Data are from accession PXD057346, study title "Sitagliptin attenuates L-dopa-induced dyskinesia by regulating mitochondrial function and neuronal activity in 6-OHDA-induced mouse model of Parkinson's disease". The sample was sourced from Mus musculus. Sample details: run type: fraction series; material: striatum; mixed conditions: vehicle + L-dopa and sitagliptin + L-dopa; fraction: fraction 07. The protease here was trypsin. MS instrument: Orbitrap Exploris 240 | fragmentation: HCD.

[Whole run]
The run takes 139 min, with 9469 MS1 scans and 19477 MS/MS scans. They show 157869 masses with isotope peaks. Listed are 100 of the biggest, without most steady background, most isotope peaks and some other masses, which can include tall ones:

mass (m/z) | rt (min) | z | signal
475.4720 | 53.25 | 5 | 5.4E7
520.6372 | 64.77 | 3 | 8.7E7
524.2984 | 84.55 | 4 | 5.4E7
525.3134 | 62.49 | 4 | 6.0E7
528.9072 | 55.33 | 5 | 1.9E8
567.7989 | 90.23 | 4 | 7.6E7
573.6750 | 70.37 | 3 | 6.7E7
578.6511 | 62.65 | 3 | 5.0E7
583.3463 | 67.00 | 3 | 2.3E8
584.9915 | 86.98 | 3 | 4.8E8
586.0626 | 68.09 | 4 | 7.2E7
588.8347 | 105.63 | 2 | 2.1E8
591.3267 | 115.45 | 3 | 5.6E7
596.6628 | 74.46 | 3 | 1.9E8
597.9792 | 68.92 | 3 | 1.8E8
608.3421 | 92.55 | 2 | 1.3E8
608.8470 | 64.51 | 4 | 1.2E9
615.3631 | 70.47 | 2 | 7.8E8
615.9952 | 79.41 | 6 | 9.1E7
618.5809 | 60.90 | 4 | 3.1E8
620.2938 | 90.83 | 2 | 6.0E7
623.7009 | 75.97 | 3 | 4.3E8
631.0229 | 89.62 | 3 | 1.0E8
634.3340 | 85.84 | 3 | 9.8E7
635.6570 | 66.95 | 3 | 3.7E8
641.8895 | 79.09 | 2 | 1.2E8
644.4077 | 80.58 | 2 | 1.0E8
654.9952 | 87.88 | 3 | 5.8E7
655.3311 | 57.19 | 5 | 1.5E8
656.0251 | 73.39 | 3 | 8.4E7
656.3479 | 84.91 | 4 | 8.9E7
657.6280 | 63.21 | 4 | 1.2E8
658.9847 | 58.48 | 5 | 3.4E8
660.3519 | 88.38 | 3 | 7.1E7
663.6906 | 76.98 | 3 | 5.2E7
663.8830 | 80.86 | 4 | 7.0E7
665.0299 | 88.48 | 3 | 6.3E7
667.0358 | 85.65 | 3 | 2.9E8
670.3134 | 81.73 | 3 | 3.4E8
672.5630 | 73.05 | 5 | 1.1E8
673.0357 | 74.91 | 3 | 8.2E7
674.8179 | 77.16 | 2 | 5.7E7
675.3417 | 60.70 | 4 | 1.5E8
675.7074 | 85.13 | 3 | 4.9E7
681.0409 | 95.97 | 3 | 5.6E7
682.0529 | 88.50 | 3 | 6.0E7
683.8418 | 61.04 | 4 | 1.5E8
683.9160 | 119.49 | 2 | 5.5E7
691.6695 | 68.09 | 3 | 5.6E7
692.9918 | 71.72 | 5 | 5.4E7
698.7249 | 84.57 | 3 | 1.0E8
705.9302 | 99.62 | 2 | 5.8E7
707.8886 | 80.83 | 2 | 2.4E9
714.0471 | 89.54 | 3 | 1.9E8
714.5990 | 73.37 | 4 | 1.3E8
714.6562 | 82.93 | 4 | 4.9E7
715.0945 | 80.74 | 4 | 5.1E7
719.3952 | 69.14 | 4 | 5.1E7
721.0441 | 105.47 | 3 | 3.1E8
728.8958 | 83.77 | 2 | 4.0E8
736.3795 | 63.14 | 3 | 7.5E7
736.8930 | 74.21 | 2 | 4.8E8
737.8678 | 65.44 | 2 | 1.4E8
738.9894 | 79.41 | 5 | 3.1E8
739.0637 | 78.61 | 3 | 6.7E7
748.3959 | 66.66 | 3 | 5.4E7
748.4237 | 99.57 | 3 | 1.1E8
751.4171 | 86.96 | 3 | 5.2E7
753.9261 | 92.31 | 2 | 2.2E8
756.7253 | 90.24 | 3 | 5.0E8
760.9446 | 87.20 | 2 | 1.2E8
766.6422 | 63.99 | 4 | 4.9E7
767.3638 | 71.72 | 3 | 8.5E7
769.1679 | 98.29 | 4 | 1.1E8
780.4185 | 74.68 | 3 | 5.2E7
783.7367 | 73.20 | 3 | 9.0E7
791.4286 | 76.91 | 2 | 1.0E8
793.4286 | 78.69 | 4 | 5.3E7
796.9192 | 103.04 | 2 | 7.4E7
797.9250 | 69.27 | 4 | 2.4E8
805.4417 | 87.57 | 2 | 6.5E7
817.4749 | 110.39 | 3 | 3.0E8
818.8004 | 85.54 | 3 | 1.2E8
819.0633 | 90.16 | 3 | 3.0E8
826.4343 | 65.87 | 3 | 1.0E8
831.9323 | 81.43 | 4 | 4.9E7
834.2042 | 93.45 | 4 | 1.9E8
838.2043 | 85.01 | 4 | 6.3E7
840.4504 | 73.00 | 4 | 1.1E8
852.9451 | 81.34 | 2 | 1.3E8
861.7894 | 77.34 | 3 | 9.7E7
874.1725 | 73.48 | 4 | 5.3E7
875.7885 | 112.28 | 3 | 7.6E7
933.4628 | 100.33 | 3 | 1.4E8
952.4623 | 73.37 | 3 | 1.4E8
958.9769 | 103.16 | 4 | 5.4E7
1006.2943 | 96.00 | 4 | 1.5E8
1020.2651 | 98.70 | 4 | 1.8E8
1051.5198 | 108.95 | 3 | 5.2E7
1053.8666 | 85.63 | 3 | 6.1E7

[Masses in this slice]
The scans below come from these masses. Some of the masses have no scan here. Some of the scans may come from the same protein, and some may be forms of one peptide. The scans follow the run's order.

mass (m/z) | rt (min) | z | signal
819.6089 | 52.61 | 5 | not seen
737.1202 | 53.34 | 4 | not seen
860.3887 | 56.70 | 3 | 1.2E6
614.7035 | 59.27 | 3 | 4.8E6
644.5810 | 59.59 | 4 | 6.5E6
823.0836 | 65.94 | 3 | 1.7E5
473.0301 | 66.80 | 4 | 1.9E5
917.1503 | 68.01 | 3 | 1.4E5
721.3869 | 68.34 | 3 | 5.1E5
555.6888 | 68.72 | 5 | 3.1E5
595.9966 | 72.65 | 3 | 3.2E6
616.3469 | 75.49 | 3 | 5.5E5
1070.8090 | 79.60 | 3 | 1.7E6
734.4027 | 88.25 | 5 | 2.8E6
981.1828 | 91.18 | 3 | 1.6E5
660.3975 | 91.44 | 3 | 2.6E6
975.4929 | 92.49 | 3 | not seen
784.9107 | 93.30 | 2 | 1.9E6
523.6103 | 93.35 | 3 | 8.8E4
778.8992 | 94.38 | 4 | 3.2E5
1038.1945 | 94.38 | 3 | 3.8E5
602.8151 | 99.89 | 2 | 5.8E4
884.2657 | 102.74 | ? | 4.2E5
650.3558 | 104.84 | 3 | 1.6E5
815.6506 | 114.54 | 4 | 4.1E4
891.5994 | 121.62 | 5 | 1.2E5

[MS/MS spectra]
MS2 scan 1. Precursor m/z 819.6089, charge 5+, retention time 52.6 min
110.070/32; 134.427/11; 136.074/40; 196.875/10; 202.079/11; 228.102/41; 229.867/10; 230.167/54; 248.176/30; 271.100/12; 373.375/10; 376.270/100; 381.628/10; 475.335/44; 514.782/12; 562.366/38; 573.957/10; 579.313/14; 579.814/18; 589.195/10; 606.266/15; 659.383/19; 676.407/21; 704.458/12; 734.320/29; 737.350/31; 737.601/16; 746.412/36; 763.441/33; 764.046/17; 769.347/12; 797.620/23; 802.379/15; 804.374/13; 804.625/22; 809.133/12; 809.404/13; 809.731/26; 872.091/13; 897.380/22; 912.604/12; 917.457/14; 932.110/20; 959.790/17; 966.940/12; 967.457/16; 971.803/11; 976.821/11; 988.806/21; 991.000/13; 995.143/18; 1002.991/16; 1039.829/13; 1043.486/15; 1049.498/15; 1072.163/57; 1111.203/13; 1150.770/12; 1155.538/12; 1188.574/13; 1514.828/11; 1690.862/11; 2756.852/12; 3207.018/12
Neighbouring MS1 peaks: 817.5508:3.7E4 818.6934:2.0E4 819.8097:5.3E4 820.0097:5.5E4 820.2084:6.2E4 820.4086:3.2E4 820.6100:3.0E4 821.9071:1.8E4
Ranked matches:
#1 [TMT6plex]-SC[Carbamidomethyl]EAGYSPSYK[TMT6plex]EDK[TMT6plex]HFGYTSYSVSNSVK[TMT6plex] - 0.90
Protein: Cathepsin B (Ctsb, P10605)
Assigned peaks:
  376.270 y1
  475.335 y2
  562.366 y3
  676.407 y4
  763.441 y5
  606.266 b3
  734.320 b5
  897.380 b6
  966.940 b13++
  764.046 b14+++
  809.731 b15+++
  932.110 b18+++
  659.383 y4-NH3
  746.412 y5-NH3
  110.070 immonium H
  136.074 immonium Y
  230.167 tag ion

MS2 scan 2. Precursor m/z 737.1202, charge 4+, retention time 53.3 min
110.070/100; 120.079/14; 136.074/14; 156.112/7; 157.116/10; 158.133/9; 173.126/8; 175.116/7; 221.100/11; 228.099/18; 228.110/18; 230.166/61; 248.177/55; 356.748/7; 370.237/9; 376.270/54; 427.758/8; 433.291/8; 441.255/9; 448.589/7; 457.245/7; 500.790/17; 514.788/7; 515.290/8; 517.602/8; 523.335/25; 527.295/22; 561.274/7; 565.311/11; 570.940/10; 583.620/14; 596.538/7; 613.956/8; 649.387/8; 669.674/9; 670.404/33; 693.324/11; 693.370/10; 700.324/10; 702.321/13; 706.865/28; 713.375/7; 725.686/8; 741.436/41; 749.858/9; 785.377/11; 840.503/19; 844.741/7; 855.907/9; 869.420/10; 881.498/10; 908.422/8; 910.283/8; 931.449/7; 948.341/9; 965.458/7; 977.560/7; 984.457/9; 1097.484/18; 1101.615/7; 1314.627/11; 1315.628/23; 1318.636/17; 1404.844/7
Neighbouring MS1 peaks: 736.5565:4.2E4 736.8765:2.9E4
Ranked matches:
#1 [TMT6plex]-LRGNPNFTPGEHC[Carbamidomethyl]EEHVAFFK[TMT6plex] with an M+1 precursor - 0.99
Protein: Regulator of MON1-CCZ1 complex (Rmc1, Q8VC42)
Assigned peaks:
  376.270 y1
  523.335 y2
  670.404 y3
  741.436 y4
  840.503 y5
  977.560 y6
  908.422 y13++
  881.498 b6
  441.255 b6++
  514.788 b7++
  565.311 b8++
  706.865 b11++
  984.457 b15++
  702.321 b16+++
  110.070 immonium H
  120.079 immonium F
  230.166 tag ion
  515.290 b7++ isotope

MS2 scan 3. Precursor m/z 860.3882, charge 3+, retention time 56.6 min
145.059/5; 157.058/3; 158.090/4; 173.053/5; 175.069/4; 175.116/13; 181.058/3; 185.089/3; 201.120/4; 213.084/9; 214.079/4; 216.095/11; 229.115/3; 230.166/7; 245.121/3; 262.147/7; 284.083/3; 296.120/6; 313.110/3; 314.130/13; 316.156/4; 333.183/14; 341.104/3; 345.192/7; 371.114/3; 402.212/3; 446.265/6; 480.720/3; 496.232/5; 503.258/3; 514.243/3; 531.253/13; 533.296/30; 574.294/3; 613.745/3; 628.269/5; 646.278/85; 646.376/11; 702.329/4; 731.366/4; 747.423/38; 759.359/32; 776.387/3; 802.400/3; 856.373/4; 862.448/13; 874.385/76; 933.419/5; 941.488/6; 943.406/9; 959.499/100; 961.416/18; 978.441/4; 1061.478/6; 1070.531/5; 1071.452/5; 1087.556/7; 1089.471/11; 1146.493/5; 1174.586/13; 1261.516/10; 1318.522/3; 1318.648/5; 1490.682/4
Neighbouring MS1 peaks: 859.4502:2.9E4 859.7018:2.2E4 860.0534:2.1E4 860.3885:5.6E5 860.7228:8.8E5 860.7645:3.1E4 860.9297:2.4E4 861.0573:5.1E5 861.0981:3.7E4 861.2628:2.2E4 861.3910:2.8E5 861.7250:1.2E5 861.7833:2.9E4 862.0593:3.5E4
Ranked matches:
#1 [TMT6plex]-DGEDLDSQGDGSSQPDTISIASR - 0.99
Protein: Triple functional domain protein (Trio, Q0KL02)
Assigned peaks:
  175.116 y1
  262.147 y2
  333.183 y3
  446.265 y4
  533.296 y5
  646.376 y6
  747.423 y7
  862.448 y8
  959.499 y9
  1087.556 y10
  1174.586 y11
  1318.648 y13
  1490.682 y15
  345.192 b1
  402.212 b2
  531.253 b3
  646.278 b4
  759.359 b5
  874.385 b6
  961.416 b7
  1089.471 b8
  1146.493 b9
  1261.516 b10
  158.090 y1-NH3
  245.121 y2-NH3
  316.156 y3-NH3
  941.488 y9-H2O
  1070.531 y10-NH3
  628.269 b4-H2O
  856.373 b6-H2O
  943.406 b7-H2O
  1071.452 b8-H2O
  503.258 a3
  731.366 a5
  933.419 a7
  1061.478 a8
  145.059 internal-GS
  157.058 internal-SS-H2O
  173.053 internal-GD
  175.069 internal-SS
  185.089 internal-PD-CO
  201.120 internal-IS
  213.084 internal-PD
  216.095 internal-SQ
  229.115 internal-DL
  296.120 internal-PDT-H2O
  314.130 internal-PDT
  514.243 internal-PDTIS
  230.166 tag ion

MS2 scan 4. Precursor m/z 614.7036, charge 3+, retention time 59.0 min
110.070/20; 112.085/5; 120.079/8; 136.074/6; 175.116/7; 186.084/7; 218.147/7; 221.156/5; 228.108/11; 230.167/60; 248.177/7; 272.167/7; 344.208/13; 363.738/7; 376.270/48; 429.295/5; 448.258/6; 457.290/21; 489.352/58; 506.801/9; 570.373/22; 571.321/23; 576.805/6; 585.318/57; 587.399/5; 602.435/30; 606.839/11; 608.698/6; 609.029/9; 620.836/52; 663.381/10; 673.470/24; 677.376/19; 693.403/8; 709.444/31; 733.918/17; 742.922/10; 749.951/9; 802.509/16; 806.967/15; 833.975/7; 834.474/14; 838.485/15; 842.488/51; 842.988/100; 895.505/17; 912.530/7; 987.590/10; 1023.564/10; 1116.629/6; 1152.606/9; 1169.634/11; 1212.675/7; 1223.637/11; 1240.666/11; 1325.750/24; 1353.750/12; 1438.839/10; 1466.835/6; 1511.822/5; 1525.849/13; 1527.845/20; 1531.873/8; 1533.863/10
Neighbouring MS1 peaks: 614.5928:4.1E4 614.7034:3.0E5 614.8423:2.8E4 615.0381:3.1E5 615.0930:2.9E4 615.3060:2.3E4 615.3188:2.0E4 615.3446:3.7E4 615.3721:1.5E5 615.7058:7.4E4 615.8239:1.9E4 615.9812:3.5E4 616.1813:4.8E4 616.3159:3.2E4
Ranked matches:
#1 [TMT6plex]-NILREGQEAILK[TMT6plex] - 0.99
Protein: m7GpppX diphosphatase (Dcps, Q9DAR7)
Assigned peaks:
  376.270 y1
  489.352 y2
  602.435 y3
  673.470 y4
  802.509 y5
  987.590 y7
  1116.629 y8
  693.403 y10++
  749.951 y11++
  344.208 b1
  457.290 b2
  570.373 b3
  363.738 b4++
  912.530 b6
  1169.634 b8
  585.318 b8++
  1240.666 b9
  620.836 b9++
  1353.750 b10
  677.376 b10++
  1466.835 b11
  733.918 b11++
  709.444 b4-NH3
  838.485 b5-NH3
  895.505 b6-NH3
  448.258 b6-NH3++
  1023.564 b7-NH3
  1152.606 b8-NH3
  576.805 b8-NH3++
  1223.637 b9-NH3
  429.295 a2
  1212.675 a9
  1325.750 a10
  1438.839 a11
  608.698 p-H2O+++
  609.029 p-NH3+++
  186.084 internal-GQ
  112.085 immonium R-NH3
  230.167 tag ion

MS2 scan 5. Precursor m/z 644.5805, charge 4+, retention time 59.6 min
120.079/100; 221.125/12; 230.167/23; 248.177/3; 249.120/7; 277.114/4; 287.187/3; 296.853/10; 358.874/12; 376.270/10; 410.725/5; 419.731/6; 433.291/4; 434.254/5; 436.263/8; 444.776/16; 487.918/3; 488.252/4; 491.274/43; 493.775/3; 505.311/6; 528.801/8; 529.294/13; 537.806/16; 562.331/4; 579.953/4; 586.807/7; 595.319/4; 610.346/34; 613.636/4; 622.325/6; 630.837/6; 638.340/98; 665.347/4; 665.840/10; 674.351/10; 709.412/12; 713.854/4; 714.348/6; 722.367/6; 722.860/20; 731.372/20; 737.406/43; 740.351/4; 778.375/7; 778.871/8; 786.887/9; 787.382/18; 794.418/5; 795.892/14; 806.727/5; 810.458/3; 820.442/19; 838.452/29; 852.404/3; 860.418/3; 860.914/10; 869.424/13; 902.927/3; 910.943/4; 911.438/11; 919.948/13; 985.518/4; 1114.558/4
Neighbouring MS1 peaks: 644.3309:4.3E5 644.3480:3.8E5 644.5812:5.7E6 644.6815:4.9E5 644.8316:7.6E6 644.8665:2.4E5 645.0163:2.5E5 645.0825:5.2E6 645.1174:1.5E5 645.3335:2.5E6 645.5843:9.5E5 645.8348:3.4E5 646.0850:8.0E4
Ranked matches:
#1 [TMT6plex]-GFGFVTFENSADADRAREK[TMT6plex] - 0.99
Protein: RNA binding protein fox-1 homolog 2 (Rbfox2, Q8BP71) (or a close relative)
Assigned peaks:
  376.270 y1
  505.311 y2
  444.776 y5++
  296.853 y5+++
  537.806 y7++
  358.874 y7+++
  595.319 y8++
  630.837 y9++
  674.351 y10++
  731.372 y11++
  487.918 y11+++
  795.892 y12++
  869.424 y13++
  579.953 y13+++
  919.948 y14++
  613.636 y14+++
  287.187 b1
  434.254 b2
  491.274 b3
  638.340 b4
  737.406 b5
  838.452 b6
  985.518 b7
  1114.558 b8
  436.263 y5-NH3++
  493.775 y6-NH3++
  528.801 y7-H2O++
  529.294 y7-NH3++
  586.807 y8-NH3++
  622.325 y9-NH3++
  665.347 y10-H2O++
  665.840 y10-NH3++
  722.367 y11-H2O++
  722.860 y11-NH3++
  786.887 y12-H2O++
  787.382 y12-NH3++
  860.418 y13-H2O++
  860.914 y13-NH3++
  910.943 y14-H2O++
  911.438 y14-NH3++
  820.442 b6-H2O
  610.346 a4
  709.412 a5
  810.458 a6
  221.125 internal-TF-CO
  249.120 internal-TF
  277.114 internal-FE
  120.079 immonium F
  230.167 tag ion
  488.252 y11+++ isotope

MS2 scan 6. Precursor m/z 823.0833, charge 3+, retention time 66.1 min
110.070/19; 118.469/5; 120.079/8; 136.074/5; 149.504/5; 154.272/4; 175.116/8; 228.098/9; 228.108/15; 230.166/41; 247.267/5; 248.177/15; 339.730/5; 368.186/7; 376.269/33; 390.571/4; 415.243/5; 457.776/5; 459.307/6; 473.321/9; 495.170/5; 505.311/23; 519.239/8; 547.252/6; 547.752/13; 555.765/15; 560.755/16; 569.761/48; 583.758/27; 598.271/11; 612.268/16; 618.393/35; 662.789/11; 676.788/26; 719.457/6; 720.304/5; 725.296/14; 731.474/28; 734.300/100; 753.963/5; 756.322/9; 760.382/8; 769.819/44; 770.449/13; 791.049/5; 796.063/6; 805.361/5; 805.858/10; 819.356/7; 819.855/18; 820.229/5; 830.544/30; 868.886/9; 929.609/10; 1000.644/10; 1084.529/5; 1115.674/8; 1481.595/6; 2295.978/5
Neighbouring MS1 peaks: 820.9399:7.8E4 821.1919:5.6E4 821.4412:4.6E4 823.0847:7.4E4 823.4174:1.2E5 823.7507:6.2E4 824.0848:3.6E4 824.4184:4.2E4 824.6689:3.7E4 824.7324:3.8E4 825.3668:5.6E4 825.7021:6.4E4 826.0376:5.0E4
Ranked matches:
#1 [TMT6plex]-VNEDS[Dehydrated]GDTHGEDAVVILEK[TMT6plex] - 0.25
#2 [TMT6plex]-VNEDSGDT[Dehydrated]HGEDAVVILEK[TMT6plex] - 0.25
#3 [TMT6plex]-VNED[Dehydrated]SGDTHGEDAVVILEK[TMT6plex] - 0.15
#4 [TMT6plex]-VNEDSGD[Dehydrated]THGEDAVVILEK[TMT6plex] - 0.15
These differ only in where the modification sits.
Protein: m7GpppX diphosphatase (Dcps, Q9DAR7), if the peptide is right
Assigned peaks for the leading candidate:
  376.269 y1
  505.311 y2
  618.393 y3
  731.474 y4
  830.544 y5
  929.609 y6
  1000.644 y7
  1115.674 y8
  583.758 b9++
  612.268 b10++
  676.788 b11++
  734.300 b12++
  769.819 b13++
  819.356 b14++
  868.886 b15++
  725.296 b12-H2O++
  110.070 immonium H
  230.166 tag ion

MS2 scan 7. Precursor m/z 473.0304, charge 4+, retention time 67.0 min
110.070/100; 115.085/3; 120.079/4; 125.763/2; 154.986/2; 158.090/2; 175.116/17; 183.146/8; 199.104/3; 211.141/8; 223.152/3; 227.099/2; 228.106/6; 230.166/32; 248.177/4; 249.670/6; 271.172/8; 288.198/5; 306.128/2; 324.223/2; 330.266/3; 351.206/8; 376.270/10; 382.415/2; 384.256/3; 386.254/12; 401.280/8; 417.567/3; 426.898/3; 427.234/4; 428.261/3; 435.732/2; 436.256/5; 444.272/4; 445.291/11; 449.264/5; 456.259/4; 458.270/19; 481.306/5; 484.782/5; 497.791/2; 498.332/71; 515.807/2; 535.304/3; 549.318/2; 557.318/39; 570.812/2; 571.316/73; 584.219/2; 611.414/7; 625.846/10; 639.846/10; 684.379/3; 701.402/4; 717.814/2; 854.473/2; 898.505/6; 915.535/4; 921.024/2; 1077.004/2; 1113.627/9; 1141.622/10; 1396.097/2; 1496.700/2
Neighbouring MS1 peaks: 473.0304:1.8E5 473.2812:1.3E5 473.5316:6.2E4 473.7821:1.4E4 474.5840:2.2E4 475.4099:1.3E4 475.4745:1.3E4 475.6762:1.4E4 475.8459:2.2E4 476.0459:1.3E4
Ranked matches:
#1 [TMT6plex]-SLRDLTPEHLPLLR - 0.99
Protein: m7GpppX diphosphatase (Dcps, Q9DAR7)
Assigned peaks:
  175.116 y1
  288.198 y2
  401.280 y3
  498.332 y4
  249.670 y4++
  611.414 y5
  701.402 b4
  351.206 b4++
  915.535 b6
  458.270 b6++
  1141.622 b8
  571.316 b8++
  639.846 b9++
  426.898 b9+++
  158.090 y1-NH3
  271.172 y2-NH3
  384.256 y3-NH3
  481.306 y4-NH3
  684.379 b4-NH3
  898.505 b6-NH3
  449.264 b6-H2O++
  497.791 b7-H2O++
  1113.627 a8
  183.146 internal-LP-CO
  199.104 internal-TP
  211.141 internal-LP
  227.099 internal-PE
  324.223 internal-LPL
  110.070 immonium H
  230.166 tag ion
  427.234 b9+++ isotope

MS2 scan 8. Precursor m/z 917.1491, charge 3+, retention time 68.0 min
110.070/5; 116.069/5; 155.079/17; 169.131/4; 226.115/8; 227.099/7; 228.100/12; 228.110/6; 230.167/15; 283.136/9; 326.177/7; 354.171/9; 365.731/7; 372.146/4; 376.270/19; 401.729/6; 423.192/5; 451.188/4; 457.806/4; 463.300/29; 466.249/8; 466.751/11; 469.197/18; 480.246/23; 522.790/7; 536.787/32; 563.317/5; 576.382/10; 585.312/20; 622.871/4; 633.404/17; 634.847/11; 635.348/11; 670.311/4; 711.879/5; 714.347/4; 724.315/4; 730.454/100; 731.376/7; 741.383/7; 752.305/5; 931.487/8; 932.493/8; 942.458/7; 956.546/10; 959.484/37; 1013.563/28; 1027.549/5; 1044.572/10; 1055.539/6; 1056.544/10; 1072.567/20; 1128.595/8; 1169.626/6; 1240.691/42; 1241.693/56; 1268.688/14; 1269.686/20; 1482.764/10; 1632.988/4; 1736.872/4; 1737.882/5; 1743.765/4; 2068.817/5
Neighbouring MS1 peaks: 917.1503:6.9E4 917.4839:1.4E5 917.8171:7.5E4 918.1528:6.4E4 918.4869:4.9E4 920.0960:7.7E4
Ranked matches:
#1 [TMT6plex]-RESEVELPVPGAGADGPEPGLSK[TMT6plex] - 0.99
Protein: RNA binding protein fox-1 homolog 2 (Rbfox2, Q8BP71)
Assigned peaks:
  376.270 y1
  463.300 y2
  576.382 y3
  633.404 y4
  730.454 y5
  365.731 y5++
  956.546 y7
  1013.563 y8
  1128.595 y9
  741.383 y14++
  731.376 b4
  959.484 b6
  480.246 b6++
  1072.567 b7
  536.787 b7++
  1169.626 b8
  585.312 b8++
  1268.688 b9
  634.847 b9++
  711.879 b11++
  1736.872 b15
  714.347 b4-NH3
  942.458 b6-NH3
  1055.539 b7-NH3
  931.487 a6
  1044.572 a7
  1240.691 a9
  155.079 internal-PG
  226.115 internal-PGA
  227.099 internal-PE
  283.136 internal-PGAG
  354.171 internal-PGAGA
  469.197 internal-PGAGAD
  230.167 tag ion
  635.348 b9++ isotope
  932.493 a6 isotope
  1241.693 a9 isotope
  1269.686 b9 isotope
  1737.882 b15 isotope

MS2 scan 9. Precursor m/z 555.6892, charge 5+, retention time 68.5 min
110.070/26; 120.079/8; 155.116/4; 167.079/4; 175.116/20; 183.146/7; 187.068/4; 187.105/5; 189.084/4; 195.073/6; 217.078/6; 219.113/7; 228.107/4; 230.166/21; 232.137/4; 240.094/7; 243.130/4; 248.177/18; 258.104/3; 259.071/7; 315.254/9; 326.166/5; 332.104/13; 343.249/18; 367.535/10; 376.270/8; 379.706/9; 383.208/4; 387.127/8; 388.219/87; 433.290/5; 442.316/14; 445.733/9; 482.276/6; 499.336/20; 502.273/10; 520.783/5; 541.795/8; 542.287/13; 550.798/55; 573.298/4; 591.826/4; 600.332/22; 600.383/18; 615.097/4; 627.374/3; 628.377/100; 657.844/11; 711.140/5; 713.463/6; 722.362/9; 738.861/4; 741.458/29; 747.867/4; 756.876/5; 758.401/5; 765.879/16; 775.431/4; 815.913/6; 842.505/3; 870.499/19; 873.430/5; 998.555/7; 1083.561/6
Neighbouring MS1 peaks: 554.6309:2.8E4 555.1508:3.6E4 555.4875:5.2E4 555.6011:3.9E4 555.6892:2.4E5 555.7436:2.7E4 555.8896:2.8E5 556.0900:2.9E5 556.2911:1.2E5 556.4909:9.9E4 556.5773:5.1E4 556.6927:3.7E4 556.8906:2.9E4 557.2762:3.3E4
Ranked matches:
#1 [TMT6plex]-IVGELEQM[Oxidation]VSEDVPLDHRVHAR - 0.99
Protein: Vigilin (Hdlbp, Q8VDJ3)
Assigned peaks:
  175.116 y1
  383.208 y3
  482.276 y4
  775.431 y6
  388.219 y6++
  445.733 y7++
  502.273 y8++
  550.798 y9++
  367.535 y9+++
  600.332 y10++
  657.844 y11++
  722.362 y12++
  765.879 y13++
  343.249 b1
  442.316 b2
  499.336 b3
  628.377 b4
  741.458 b5
  870.499 b6
  998.555 b7
  758.401 y6-NH3
  379.706 y6-NH3++
  873.430 y7-NH3
  1083.561 y9-NH3
  541.795 y9-H2O++
  542.287 y9-NH3++
  756.876 y13-H2O++
  315.254 a1
  600.383 a4
  713.463 a5
  842.505 a6
  187.068 internal-GE
  187.105 internal-VS
  189.084 internal-SE-CO
  217.078 internal-SE
  240.094 internal-EQ-H2O
  243.130 internal-EL
  258.104 internal-EQ
  326.166 internal-PLD
  332.104 internal-SED
  110.070 immonium H
  230.166 tag ion

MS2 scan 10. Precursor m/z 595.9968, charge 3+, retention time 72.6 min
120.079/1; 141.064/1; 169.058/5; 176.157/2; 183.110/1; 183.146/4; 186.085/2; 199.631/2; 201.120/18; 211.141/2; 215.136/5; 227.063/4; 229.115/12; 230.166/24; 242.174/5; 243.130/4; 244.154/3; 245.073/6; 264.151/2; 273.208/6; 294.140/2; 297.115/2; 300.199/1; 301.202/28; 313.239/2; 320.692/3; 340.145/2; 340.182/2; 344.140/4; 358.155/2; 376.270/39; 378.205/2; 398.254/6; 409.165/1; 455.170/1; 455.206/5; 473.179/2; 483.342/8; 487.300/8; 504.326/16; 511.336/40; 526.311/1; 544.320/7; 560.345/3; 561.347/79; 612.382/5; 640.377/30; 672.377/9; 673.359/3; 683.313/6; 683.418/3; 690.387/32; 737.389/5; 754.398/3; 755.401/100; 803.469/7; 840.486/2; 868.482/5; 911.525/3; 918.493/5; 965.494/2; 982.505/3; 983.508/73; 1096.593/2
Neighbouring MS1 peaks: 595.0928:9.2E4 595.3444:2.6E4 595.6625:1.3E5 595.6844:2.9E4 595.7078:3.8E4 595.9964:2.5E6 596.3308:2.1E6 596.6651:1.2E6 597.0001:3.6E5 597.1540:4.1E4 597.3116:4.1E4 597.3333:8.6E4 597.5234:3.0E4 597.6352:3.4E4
Ranked matches:
#1 [TMT6plex]-APIEDLDLEGQK[TMT6plex] - 0.99
Protein: Triple functional domain protein (Trio, Q0KL02)
Assigned peaks:
  376.270 y1
  504.326 y2
  561.347 y3
  690.387 y4
  803.469 y5
  918.493 y6
  301.202 b1
  398.254 b2
  511.336 b3
  640.377 b4
  755.401 b5
  868.482 b6
  983.508 b7
  1096.593 b8
  487.300 y2-NH3
  244.154 y2-NH3++
  544.320 y3-NH3
  672.377 y4-H2O
  673.359 y4-NH3
  737.389 b5-H2O
  965.494 b7-H2O
  273.208 a1
  483.342 a3
  612.382 a4
  840.486 a6
  183.146 internal-PI-CO
  186.085 internal-GQ
  201.120 internal-DL-CO
  211.141 internal-PI
  215.136 internal-IE-CO
  227.063 internal-ED-H2O
  229.115 internal-DL
  243.130 internal-IE
  245.073 internal-ED
  340.145 internal-IED-H2O
  340.182 internal-PIE
  344.140 internal-DLD
  358.155 internal-IED
  455.206 internal-PIED
  473.179 internal-EDLD
  683.313 internal-PIEDLD
  230.166 tag ion

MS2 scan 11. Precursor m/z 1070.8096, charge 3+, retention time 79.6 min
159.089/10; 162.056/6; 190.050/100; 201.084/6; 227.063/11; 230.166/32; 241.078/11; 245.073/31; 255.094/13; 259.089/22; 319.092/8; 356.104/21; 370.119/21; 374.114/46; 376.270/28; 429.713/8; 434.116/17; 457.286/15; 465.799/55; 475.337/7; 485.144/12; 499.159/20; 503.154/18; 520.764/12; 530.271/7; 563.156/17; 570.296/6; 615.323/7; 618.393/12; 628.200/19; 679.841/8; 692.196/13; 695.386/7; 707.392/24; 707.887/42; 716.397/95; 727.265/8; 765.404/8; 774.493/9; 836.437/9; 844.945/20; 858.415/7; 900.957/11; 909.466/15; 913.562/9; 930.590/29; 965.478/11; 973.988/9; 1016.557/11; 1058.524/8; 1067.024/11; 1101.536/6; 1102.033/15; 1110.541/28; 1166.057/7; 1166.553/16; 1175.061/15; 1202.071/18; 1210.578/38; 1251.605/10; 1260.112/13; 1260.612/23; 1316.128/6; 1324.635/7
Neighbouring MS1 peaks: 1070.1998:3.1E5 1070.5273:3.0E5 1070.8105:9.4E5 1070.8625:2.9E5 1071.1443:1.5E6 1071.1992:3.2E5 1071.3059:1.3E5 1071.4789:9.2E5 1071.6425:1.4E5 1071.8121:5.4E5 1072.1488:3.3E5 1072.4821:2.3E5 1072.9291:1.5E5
Ranked matches:
#1 [Acetyl]-M[Oxidation]EDEEVAESWEEAADSGEIDRRLEK[TMT6plex] - 0.99
Protein: SUZ RNA-binding domain-containing (Szrd1, Q6NXN1)
Assigned peaks:
  376.270 y1
  618.393 y3
  774.493 y4
  930.590 y5
  465.799 y5++
  716.397 y10++
  844.945 y13++
  909.466 y14++
  973.988 y15++
  1067.024 y16++
  1110.541 y17++
  1175.061 y18++
  1210.578 y19++
  1260.112 y20++
  1324.635 y21++
  190.050 b1
  319.092 b2
  434.116 b3
  563.156 b4
  692.196 b5
  913.562 y5-NH3
  457.286 y5-NH3++
  707.392 y10-H2O++
  707.887 y10-NH3++
  765.404 y11-NH3++
  836.437 y13-NH3++
  900.957 y14-NH3++
  965.478 y15-NH3++
  1101.536 y17-H2O++
  1102.033 y17-NH3++
  1166.057 y18-H2O++
  1166.553 y18-NH3++
  1202.071 y19-NH3++
  1251.605 y20-NH3++
  1316.128 y21-NH3++
  255.094 b2-CH4SO
  370.119 b3-CH4SO
  499.159 b4-CH4SO
  628.200 b5-CH4SO
  727.265 b6-CH4SO
  162.056 a1
  201.084 internal-AE
  227.063 internal-ED-H2O
  241.078 internal-EE-H2O
  245.073 internal-ED
  259.089 internal-EE
  356.104 internal-EDE-H2O
  374.114 internal-EDE
  503.154 internal-EDEE
  159.089 immonium W
  230.166 tag ion
  1260.612 y20++ isotope

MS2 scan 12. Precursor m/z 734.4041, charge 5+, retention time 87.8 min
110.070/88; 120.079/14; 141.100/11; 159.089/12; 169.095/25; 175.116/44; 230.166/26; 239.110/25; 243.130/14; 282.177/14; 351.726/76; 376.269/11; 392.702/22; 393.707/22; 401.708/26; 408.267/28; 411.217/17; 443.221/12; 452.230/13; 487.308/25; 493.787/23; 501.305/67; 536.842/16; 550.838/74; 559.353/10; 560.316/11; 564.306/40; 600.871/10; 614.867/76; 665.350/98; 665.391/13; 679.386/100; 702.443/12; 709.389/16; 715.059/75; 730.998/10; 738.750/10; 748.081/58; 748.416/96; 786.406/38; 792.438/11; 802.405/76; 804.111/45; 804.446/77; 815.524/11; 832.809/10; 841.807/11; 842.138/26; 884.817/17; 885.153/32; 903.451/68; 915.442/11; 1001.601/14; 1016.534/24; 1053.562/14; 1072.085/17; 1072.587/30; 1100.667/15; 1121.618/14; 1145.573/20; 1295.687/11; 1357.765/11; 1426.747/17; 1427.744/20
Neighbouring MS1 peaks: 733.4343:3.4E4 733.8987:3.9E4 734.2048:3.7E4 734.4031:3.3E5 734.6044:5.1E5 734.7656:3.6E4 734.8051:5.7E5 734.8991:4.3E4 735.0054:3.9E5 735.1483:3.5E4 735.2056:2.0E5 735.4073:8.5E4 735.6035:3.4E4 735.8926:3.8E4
Ranked matches:
#1 [TMT6plex]-K[TMT6plex]DIWVQEPESK[TMT6plex]DVPALEITHTFLER - 0.99
Protein: Amine oxidase [flavin-containing] A (Maoa, Q64133)
Assigned peaks:
  175.116 y1
  564.306 y4
  665.350 y5
  802.405 y6
  401.708 y6++
  903.451 y7
  452.230 y7++
  1016.534 y8
  1145.573 y9
  1426.747 y12
  702.443 b2
  351.726 b2++
  815.524 b3
  408.267 b3++
  1001.601 b4
  501.305 b4++
  1100.667 b5
  550.838 b5++
  614.867 b6++
  1357.765 b7
  679.386 b7++
  792.438 b9++
  1072.085 b12++
  715.059 b12+++
  1121.618 b13++
  748.081 b13+++
  804.111 b15+++
  841.807 b16+++
  884.817 b17+++
  392.702 y6-H2O++
  443.221 y7-H2O++
  730.998 p-NH3^5
  141.100 internal-PA-CO
  169.095 internal-PA
  239.110 internal-TH
  243.130 internal-LE
  282.177 internal-PAL
  411.217 internal-PALE
  560.316 internal-SK[TMT6plex]D
  786.406 internal-PESK[TMT6plex]D
  110.070 immonium H
  120.079 immonium F
  159.089 immonium W
  230.166 tag ion
  748.416 b13+++ isotope
  804.446 b15+++ isotope
  842.138 b16+++ isotope
  885.153 b17+++ isotope
  1072.587 b12++ isotope
  1427.744 y12 isotope

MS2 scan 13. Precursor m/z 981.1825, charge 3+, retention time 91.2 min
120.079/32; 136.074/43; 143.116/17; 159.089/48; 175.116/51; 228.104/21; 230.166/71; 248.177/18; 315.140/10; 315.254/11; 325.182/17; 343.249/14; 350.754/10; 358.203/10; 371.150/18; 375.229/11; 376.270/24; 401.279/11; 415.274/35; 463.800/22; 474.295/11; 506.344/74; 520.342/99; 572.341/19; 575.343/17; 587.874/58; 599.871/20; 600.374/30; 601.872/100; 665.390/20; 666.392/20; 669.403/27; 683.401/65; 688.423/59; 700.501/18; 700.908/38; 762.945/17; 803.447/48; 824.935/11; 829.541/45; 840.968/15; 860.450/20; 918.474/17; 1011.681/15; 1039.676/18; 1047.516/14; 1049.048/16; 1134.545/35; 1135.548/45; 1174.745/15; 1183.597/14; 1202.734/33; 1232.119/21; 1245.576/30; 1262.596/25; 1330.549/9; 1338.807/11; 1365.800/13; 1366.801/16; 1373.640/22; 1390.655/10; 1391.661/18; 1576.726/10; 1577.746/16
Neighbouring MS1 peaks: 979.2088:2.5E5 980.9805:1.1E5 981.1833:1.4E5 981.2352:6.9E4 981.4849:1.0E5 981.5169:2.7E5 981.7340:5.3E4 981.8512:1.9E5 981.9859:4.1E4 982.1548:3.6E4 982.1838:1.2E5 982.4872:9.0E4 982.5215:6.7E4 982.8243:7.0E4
Ranked matches:
#1 [TMT6plex]-IK[TMT6plex]EPLYYWQQSEDDLTVTVR - 0.99
Protein: NudC domain-containing protein 1 (Nudcd1, A0A2K6EDK3)
Assigned peaks:
  175.116 y1
  375.229 y3
  474.295 y4
  575.343 y5
  688.423 y6
  803.447 y7
  918.474 y8
  1047.516 y9
  1134.545 y10
  1262.596 y11
  1390.655 y12
  1576.726 y13
  343.249 b1
  700.501 b2
  350.754 b2++
  829.541 b3
  415.274 b3++
  463.800 b4++
  1039.676 b5
  520.342 b5++
  1202.734 b6
  601.872 b6++
  1365.800 b7
  683.401 b7++
  358.203 y3-NH3
  1245.576 y11-NH3
  1373.640 y12-NH3
  315.254 a1
  1011.681 a5
  1174.745 a6
  315.140 internal-WQ
  136.074 immonium Y
  159.089 immonium W
  230.166 tag ion
  1135.548 y10 isotope
  1366.801 b7 isotope

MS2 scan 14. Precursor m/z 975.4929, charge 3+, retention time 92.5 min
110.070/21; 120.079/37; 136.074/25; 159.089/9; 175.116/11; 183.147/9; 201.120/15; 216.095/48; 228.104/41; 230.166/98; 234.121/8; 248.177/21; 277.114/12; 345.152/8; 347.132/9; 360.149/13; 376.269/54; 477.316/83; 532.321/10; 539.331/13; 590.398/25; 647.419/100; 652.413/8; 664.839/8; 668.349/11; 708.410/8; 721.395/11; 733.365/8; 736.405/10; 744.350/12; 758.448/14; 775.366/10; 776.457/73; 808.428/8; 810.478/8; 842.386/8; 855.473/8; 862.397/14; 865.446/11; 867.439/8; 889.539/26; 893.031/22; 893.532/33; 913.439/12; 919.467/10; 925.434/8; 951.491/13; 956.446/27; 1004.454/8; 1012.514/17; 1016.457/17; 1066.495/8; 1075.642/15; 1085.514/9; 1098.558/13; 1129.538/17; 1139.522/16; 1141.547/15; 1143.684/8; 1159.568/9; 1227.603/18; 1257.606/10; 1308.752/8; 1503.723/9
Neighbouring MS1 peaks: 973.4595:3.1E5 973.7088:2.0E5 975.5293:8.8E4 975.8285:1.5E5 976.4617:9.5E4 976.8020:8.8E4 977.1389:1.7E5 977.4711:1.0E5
Ranked matches:
#1 TNFGSSK[TMT6plex]FEFETNMVSLEGLTK[TMT6plex] - 0.99
Protein: Triple functional domain protein (Trio, Q0KL02)
Assigned peaks:
  376.269 y1
  477.316 y2
  590.398 y3
  647.419 y4
  776.457 y5
  889.539 y6
  1075.642 y8
  216.095 b2
  951.491 b7
  1098.558 b8
  1227.603 b9
  1503.723 b11
  925.434 b14++
  1139.522 b18++
  758.448 y5-H2O
  345.152 b3-H2O
  1066.495 b17-NH3++
  201.120 internal-SL
  277.114 internal-FE
  347.132 internal-TNM
  532.321 internal-SSK[TMT6plex]
  721.395 internal-SK[TMT6plex]FE
  120.079 immonium F
  230.166 tag ion

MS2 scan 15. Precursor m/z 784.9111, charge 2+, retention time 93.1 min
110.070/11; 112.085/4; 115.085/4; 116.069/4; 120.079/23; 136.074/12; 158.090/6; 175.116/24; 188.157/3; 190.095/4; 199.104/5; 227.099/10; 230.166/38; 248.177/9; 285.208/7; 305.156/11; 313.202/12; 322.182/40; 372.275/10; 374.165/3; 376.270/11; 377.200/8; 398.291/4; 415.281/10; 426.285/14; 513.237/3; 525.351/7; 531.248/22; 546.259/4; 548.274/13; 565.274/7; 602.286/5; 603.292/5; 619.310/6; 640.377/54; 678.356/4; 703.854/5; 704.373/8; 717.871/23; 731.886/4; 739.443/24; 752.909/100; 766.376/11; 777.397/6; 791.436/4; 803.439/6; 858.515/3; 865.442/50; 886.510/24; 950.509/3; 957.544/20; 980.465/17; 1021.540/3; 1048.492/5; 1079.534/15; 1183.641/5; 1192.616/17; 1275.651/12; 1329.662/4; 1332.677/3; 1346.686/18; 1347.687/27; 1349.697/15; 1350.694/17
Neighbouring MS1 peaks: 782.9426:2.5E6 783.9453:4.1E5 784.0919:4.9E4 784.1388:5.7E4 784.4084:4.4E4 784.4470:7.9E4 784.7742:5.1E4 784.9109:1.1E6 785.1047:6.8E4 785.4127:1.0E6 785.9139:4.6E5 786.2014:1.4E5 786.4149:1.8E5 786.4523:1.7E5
Ranked matches:
#1 [TMT6plex]-M[Oxidation]LVDVFAPEFR - 0.99
Protein: WASH complex subunit 4 (Washc4, Q3UMB9)
Assigned peaks:
  175.116 y1
  322.182 y2
  548.274 y4
  619.310 y5
  766.376 y6
  865.442 y7
  980.465 y8
  1079.534 y9
  1192.616 y10
  377.200 b1
  704.373 b4
  803.439 b5
  950.509 b6
  1021.540 b7
  158.090 y1-NH3
  305.156 y2-NH3
  531.248 y4-NH3
  602.286 y5-NH3
  426.285 b2-CH4SO
  525.351 b3-CH4SO
  640.377 b4-CH4SO
  739.443 b5-CH4SO
  886.510 b6-CH4SO
  957.544 b7-CH4SO
  1183.641 b9-CH4SO
  752.909 p-CH4SO++
  374.165 internal-PEF
  112.085 immonium R-NH3
  120.079 immonium F
  230.166 tag ion

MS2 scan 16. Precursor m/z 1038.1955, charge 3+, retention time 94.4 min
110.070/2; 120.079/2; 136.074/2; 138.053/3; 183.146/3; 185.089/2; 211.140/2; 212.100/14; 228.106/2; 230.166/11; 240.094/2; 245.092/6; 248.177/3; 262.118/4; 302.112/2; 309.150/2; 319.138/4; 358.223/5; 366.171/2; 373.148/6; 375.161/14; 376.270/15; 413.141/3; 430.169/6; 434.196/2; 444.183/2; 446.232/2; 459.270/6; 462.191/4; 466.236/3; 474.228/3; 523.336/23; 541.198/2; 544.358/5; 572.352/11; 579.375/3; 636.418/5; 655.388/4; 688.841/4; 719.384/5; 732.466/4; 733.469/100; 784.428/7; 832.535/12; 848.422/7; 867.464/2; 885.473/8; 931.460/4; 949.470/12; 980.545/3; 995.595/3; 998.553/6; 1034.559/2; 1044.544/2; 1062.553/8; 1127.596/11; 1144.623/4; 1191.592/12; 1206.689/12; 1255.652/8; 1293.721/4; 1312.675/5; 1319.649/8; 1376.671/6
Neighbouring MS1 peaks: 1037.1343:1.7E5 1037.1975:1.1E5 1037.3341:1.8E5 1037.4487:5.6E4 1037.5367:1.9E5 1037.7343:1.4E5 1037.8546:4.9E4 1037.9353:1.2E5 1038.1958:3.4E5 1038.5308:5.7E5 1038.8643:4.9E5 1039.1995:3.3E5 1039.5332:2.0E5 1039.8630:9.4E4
Ranked matches:
#1 [TMT6plex]-QTIM[Oxidation]ETLEQGPM[Oxidation]QASPNYVPIFK[TMT6plex] - 0.99
Protein: Exocyst complex component 3 (Exoc3, Q6KAR6)
Assigned peaks:
  376.270 y1
  523.336 y2
  636.418 y3
  733.469 y4
  832.535 y5
  995.595 y6
  1206.689 y8
  1293.721 y9
  358.223 b1
  459.270 b2
  572.352 b3
  719.384 b4
  848.422 b5
  949.470 b6
  1062.553 b7
  1191.592 b8
  1319.649 b9
  1376.671 b10
  655.388 b4-CH4SO
  784.428 b5-CH4SO
  885.473 b6-CH4SO
  931.460 b6-H2O
  998.553 b7-CH4SO
  1044.544 b7-H2O
  1127.596 b8-CH4SO
  1255.652 b9-CH4SO
  1312.675 b10-CH4SO
  544.358 a3
  1034.559 a7
  183.146 internal-PI-CO
  185.089 internal-SP
  211.140 internal-PI
  212.100 internal-PN
  245.092 internal-PM[Oxidation]
  302.112 internal-GPM[Oxidation]
  373.148 internal-PM[Oxidation]Q
  375.161 internal-PNY
  430.169 internal-QGPM[Oxidation]
  444.183 internal-PM[Oxidation]QA
  462.191 internal-SPNY
  474.228 internal-PNYV
  120.079 immonium F
  136.074 immonium Y
  230.166 tag ion

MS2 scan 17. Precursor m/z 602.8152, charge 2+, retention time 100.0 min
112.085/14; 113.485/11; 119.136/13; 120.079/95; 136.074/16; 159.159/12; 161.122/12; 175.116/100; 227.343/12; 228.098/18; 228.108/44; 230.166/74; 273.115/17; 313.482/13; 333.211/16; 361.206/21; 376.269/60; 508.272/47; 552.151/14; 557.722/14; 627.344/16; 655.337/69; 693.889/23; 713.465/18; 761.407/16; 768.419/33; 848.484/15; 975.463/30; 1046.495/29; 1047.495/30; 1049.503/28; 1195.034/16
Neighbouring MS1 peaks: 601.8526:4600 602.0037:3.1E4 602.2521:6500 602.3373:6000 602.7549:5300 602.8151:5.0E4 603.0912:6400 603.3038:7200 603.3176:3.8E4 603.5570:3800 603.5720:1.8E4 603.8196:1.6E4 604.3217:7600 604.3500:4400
Ranked matches:
#1 [TMT6plex]-MFFLFDR - 0.95
Protein: Rho guanine nucleotide exchange factor 4 (Arhgef4, Q7TNR9)
Assigned peaks:
  175.116 y1
  361.206 b1
  508.272 b2
  655.337 b3
  768.419 b4
  273.115 y2-NH3
  333.211 a1
  627.344 a3
  112.085 immonium R-NH3
  120.079 immonium F
  230.166 tag ion

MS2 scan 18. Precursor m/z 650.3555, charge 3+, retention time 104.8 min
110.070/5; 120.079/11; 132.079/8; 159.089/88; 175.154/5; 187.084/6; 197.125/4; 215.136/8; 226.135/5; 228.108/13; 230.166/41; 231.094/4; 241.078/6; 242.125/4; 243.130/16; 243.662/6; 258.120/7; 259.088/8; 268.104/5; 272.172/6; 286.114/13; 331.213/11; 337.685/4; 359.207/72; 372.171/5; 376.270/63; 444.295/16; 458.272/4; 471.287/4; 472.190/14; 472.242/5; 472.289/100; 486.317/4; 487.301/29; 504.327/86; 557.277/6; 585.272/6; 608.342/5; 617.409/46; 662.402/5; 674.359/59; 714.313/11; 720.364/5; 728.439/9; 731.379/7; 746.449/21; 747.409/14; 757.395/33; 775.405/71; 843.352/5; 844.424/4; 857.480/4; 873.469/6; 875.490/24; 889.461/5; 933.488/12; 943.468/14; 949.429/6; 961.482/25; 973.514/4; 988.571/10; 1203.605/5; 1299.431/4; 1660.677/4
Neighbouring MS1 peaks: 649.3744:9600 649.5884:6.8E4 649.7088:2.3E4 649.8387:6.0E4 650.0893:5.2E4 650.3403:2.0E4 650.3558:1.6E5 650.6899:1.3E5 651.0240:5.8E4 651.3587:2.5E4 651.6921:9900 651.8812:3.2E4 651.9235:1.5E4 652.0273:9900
Ranked matches:
#1 [TMT6plex]-ELW[Oxidation]TWLEELQK[TMT6plex] - 0.90
Protein: Triple functional domain protein (Trio, Q0KL02)
Assigned peaks:
  376.270 y1
  504.327 y2
  617.409 y3
  746.449 y4
  875.490 y5
  988.571 y6
  359.207 b1
  472.289 b2
  674.359 b3
  775.405 b4
  961.482 b5
  1203.605 b7
  486.317 y2-H2O
  487.301 y2-NH3
  728.439 y4-H2O
  857.480 y5-H2O
  757.395 b4-H2O
  943.468 b5-H2O
  331.213 a1
  444.295 a2
  747.409 a4
  933.488 a5
  215.136 internal-LE-CO
  231.094 internal-EE-CO
  241.078 internal-EE-H2O
  243.130 internal-LE
  259.088 internal-EE
  372.171 internal-LEE
  159.089 immonium W
  230.166 tag ion

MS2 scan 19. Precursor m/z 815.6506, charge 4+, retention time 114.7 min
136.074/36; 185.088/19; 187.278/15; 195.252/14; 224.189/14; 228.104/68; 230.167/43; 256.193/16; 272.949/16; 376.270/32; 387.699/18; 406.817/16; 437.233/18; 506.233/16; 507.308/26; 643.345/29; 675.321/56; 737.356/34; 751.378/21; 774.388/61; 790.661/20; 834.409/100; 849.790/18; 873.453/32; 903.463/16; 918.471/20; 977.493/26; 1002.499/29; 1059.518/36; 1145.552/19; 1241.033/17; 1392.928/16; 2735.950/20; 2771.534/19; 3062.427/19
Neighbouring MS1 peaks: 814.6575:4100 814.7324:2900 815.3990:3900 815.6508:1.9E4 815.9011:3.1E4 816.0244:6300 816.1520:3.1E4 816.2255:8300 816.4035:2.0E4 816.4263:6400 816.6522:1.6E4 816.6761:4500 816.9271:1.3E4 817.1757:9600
Ranked matches:
#1 [TMT6plex]-DLGC[Carbamidomethyl]VVEGYMALMK[TMT6plex]EDGVPDDMK[TMT6plex] - 0.90
Protein: Triple functional domain protein (Trio, Q0KL02)
Assigned peaks:
  376.270 y1
  507.308 y2
  737.356 y4
  834.409 y5
  918.471 y12++
  675.321 b4
  774.388 b5
  873.453 b6
  1002.499 b7
  1059.518 b8
  136.074 immonium Y
  230.167 tag ion

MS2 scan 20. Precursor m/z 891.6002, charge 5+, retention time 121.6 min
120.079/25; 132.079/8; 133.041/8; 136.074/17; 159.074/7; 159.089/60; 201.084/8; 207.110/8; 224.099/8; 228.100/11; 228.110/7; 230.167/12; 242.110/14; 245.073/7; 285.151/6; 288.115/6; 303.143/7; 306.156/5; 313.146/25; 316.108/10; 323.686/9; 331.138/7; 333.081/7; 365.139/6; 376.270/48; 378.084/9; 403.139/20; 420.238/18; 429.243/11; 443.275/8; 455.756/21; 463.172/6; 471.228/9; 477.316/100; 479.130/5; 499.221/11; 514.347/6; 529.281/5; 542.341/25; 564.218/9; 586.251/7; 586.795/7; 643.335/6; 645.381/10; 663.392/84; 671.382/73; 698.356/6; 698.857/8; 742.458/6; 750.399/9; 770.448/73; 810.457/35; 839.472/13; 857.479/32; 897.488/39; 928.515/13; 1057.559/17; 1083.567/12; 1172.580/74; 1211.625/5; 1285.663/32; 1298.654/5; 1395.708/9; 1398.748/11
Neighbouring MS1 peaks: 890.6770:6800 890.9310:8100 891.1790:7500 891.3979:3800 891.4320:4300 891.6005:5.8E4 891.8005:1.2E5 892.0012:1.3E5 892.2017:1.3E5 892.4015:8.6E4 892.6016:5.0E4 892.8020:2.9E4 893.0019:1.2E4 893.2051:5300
Ranked matches:
#1 [TMT6plex]-VNVEVSAEDLLTC[Carbamidomethyl]C[Carbamidomethyl]GIQC[Carbamidomethyl]GDGC[Carbamidomethyl]N[Deamidated]GGYPSGAWSFWTK[TMT6plex] - 0.65
#2 [TMT6plex]-VNVEVSAEDLLTC[Carbamidomethyl]C[Carbamidomethyl]GIQC[Carbamidomethyl]GDGC[Carbamidomethyl]NGGYPSGAWSFWTK[TMT6plex] with an M+1 precursor - 0.20
A deamidated peptide is hard to tell from a heavier isotope of the unmodified one.
Protein: Cathepsin B (Ctsb, P10605)
Assigned peaks for the leading candidate:
  376.270 y1
  477.316 y2
  663.392 y3
  810.457 y4
  897.488 y5
  1083.567 y6
  1211.625 y8
  1298.654 y9
  1395.708 y10
  698.356 y10++
  443.275 b2
  542.341 b3
  671.382 b4
  770.448 b5
  857.479 b6
  928.515 b7
  1057.559 b8
  1172.580 b9
  1285.663 b10
  1398.748 b11
  645.381 y3-H2O
  323.686 y3-NH3++
  839.472 b6-H2O
  514.347 a3
  742.458 a5
  159.074 internal-SA
  201.084 internal-AE
  224.099 internal-PSG-H2O
  242.110 internal-PSG
  245.073 internal-ED
  288.115 internal-SAE
  313.146 internal-PSGA
  316.108 internal-AED
  331.138 internal-C[Carbamidomethyl]GI
  333.081 internal-C[Carbamidomethyl]GD
  378.084 internal-C[Carbamidomethyl]C[Carbamidomethyl]G
  403.139 internal-SAED
  479.130 internal-TC[Carbamidomethyl]C[Carbamidomethyl]G
  499.221 internal-PSGAW
  586.251 internal-PSGAWS
  120.079 immonium F
  133.041 immonium C(cam)
  136.074 immonium Y
  159.089 immonium W
  230.167 tag ion
  698.857 y10++ isotope

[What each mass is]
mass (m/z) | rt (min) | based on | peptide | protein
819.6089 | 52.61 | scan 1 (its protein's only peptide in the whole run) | [TMT6plex]-SC[Carbamidomethyl]EAGYSPSYK[TMT6plex]EDK[TMT6plex]HFGYTSYSVSNSVK[TMT6plex] | Ctsb (rests on one peptide)
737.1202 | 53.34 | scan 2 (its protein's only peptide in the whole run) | [TMT6plex]-LRGNPNFTPGEHC[Carbamidomethyl]EEHVAFFK[TMT6plex] with an M+1 precursor | Rmc1 (rests on one peptide)
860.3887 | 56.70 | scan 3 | [TMT6plex]-DGEDLDSQGDGSSQPDTISIASR | Trio
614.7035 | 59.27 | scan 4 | [TMT6plex]-NILREGQEAILK[TMT6plex] | Dcps
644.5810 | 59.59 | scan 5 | [TMT6plex]-GFGFVTFENSADADRAREK[TMT6plex] | Rbfox2 (or a close relative)
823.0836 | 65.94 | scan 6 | [TMT6plex]-VNEDS[Dehydrated]GDTHGEDAVVILEK[TMT6plex] (only a guess) | Dcps, if the peptide is right
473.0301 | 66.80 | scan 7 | [TMT6plex]-SLRDLTPEHLPLLR | Dcps
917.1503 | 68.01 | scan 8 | [TMT6plex]-RESEVELPVPGAGADGPEPGLSK[TMT6plex] | Rbfox2
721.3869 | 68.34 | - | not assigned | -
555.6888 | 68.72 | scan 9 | [TMT6plex]-IVGELEQM[Oxidation]VSEDVPLDHRVHAR | Hdlbp
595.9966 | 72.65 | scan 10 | [TMT6plex]-APIEDLDLEGQK[TMT6plex] | Trio
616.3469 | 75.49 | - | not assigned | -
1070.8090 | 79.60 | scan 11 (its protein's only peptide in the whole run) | [Acetyl]-M[Oxidation]EDEEVAESWEEAADSGEIDRRLEK[TMT6plex] | Szrd1 (rests on one peptide)
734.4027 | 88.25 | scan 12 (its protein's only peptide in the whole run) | [TMT6plex]-K[TMT6plex]DIWVQEPESK[TMT6plex]DVPALEITHTFLER | Maoa (rests on one peptide)
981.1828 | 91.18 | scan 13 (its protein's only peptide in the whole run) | [TMT6plex]-IK[TMT6plex]EPLYYWQQSEDDLTVTVR | Nudcd1 (rests on one peptide)
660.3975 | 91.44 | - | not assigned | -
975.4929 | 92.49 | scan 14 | TNFGSSK[TMT6plex]FEFETNMVSLEGLTK[TMT6plex] | Trio
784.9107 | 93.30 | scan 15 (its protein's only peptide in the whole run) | [TMT6plex]-M[Oxidation]LVDVFAPEFR | Washc4 (rests on one peptide)
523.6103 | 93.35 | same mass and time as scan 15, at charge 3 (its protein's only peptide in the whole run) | [TMT6plex]-M[Oxidation]LVDVFAPEFR | Washc4 (rests on one peptide)
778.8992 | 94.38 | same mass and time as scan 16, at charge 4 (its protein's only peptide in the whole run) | [TMT6plex]-QTIM[Oxidation]ETLEQGPM[Oxidation]QASPNYVPIFK[TMT6plex] | Exoc3 (rests on one peptide)
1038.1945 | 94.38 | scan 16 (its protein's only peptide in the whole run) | [TMT6plex]-QTIM[Oxidation]ETLEQGPM[Oxidation]QASPNYVPIFK[TMT6plex] | Exoc3 (rests on one peptide)
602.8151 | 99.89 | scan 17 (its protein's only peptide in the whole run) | [TMT6plex]-MFFLFDR | Arhgef4 (rests on one peptide)
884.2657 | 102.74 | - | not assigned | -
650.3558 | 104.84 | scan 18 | [TMT6plex]-ELW[Oxidation]TWLEELQK[TMT6plex] | Trio
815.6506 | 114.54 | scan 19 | [TMT6plex]-DLGC[Carbamidomethyl]VVEGYMALMK[TMT6plex]EDGVPDDMK[TMT6plex] | Trio
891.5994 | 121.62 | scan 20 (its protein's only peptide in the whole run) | [TMT6plex]-VNVEVSAEDLLTC[Carbamidomethyl]C[Carbamidomethyl]GIQC[Carbamidomethyl]GDGC[Carbamidomethyl]N[Deamidated]GGYPSGAWSFWTK[TMT6plex] (uncertain) | Ctsb (rests on one peptide)

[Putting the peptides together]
- Scans 1 and 20: 2 peptides of Cathepsin B (Ctsb, P10605). These scans cover residues 129-164 and 210-237 of its 339 residues.
- Scans 3, 10, 14, 18 and 19: 5 peptides of Triple functional domain protein (Trio, Q0KL02). These scans cover residues 170-191, 270-281, 682-692, 1621-1643 and 1987-2009 of its 3102 residues.
- Scans 4 and 7: 2 peptides of m7GpppX diphosphatase (Dcps, Q9DAR7). These scans cover residues 228-253 of its 338 residues. Scan 6 may belong here too.
- Scans 5 and 8: 2 peptides of RNA binding protein fox-1 homolog 2 (Rbfox2, Q8BP71). These scans cover residues 25-47 and 220-238 of its 449 residues. 1 of the peptides could also come from a close relative.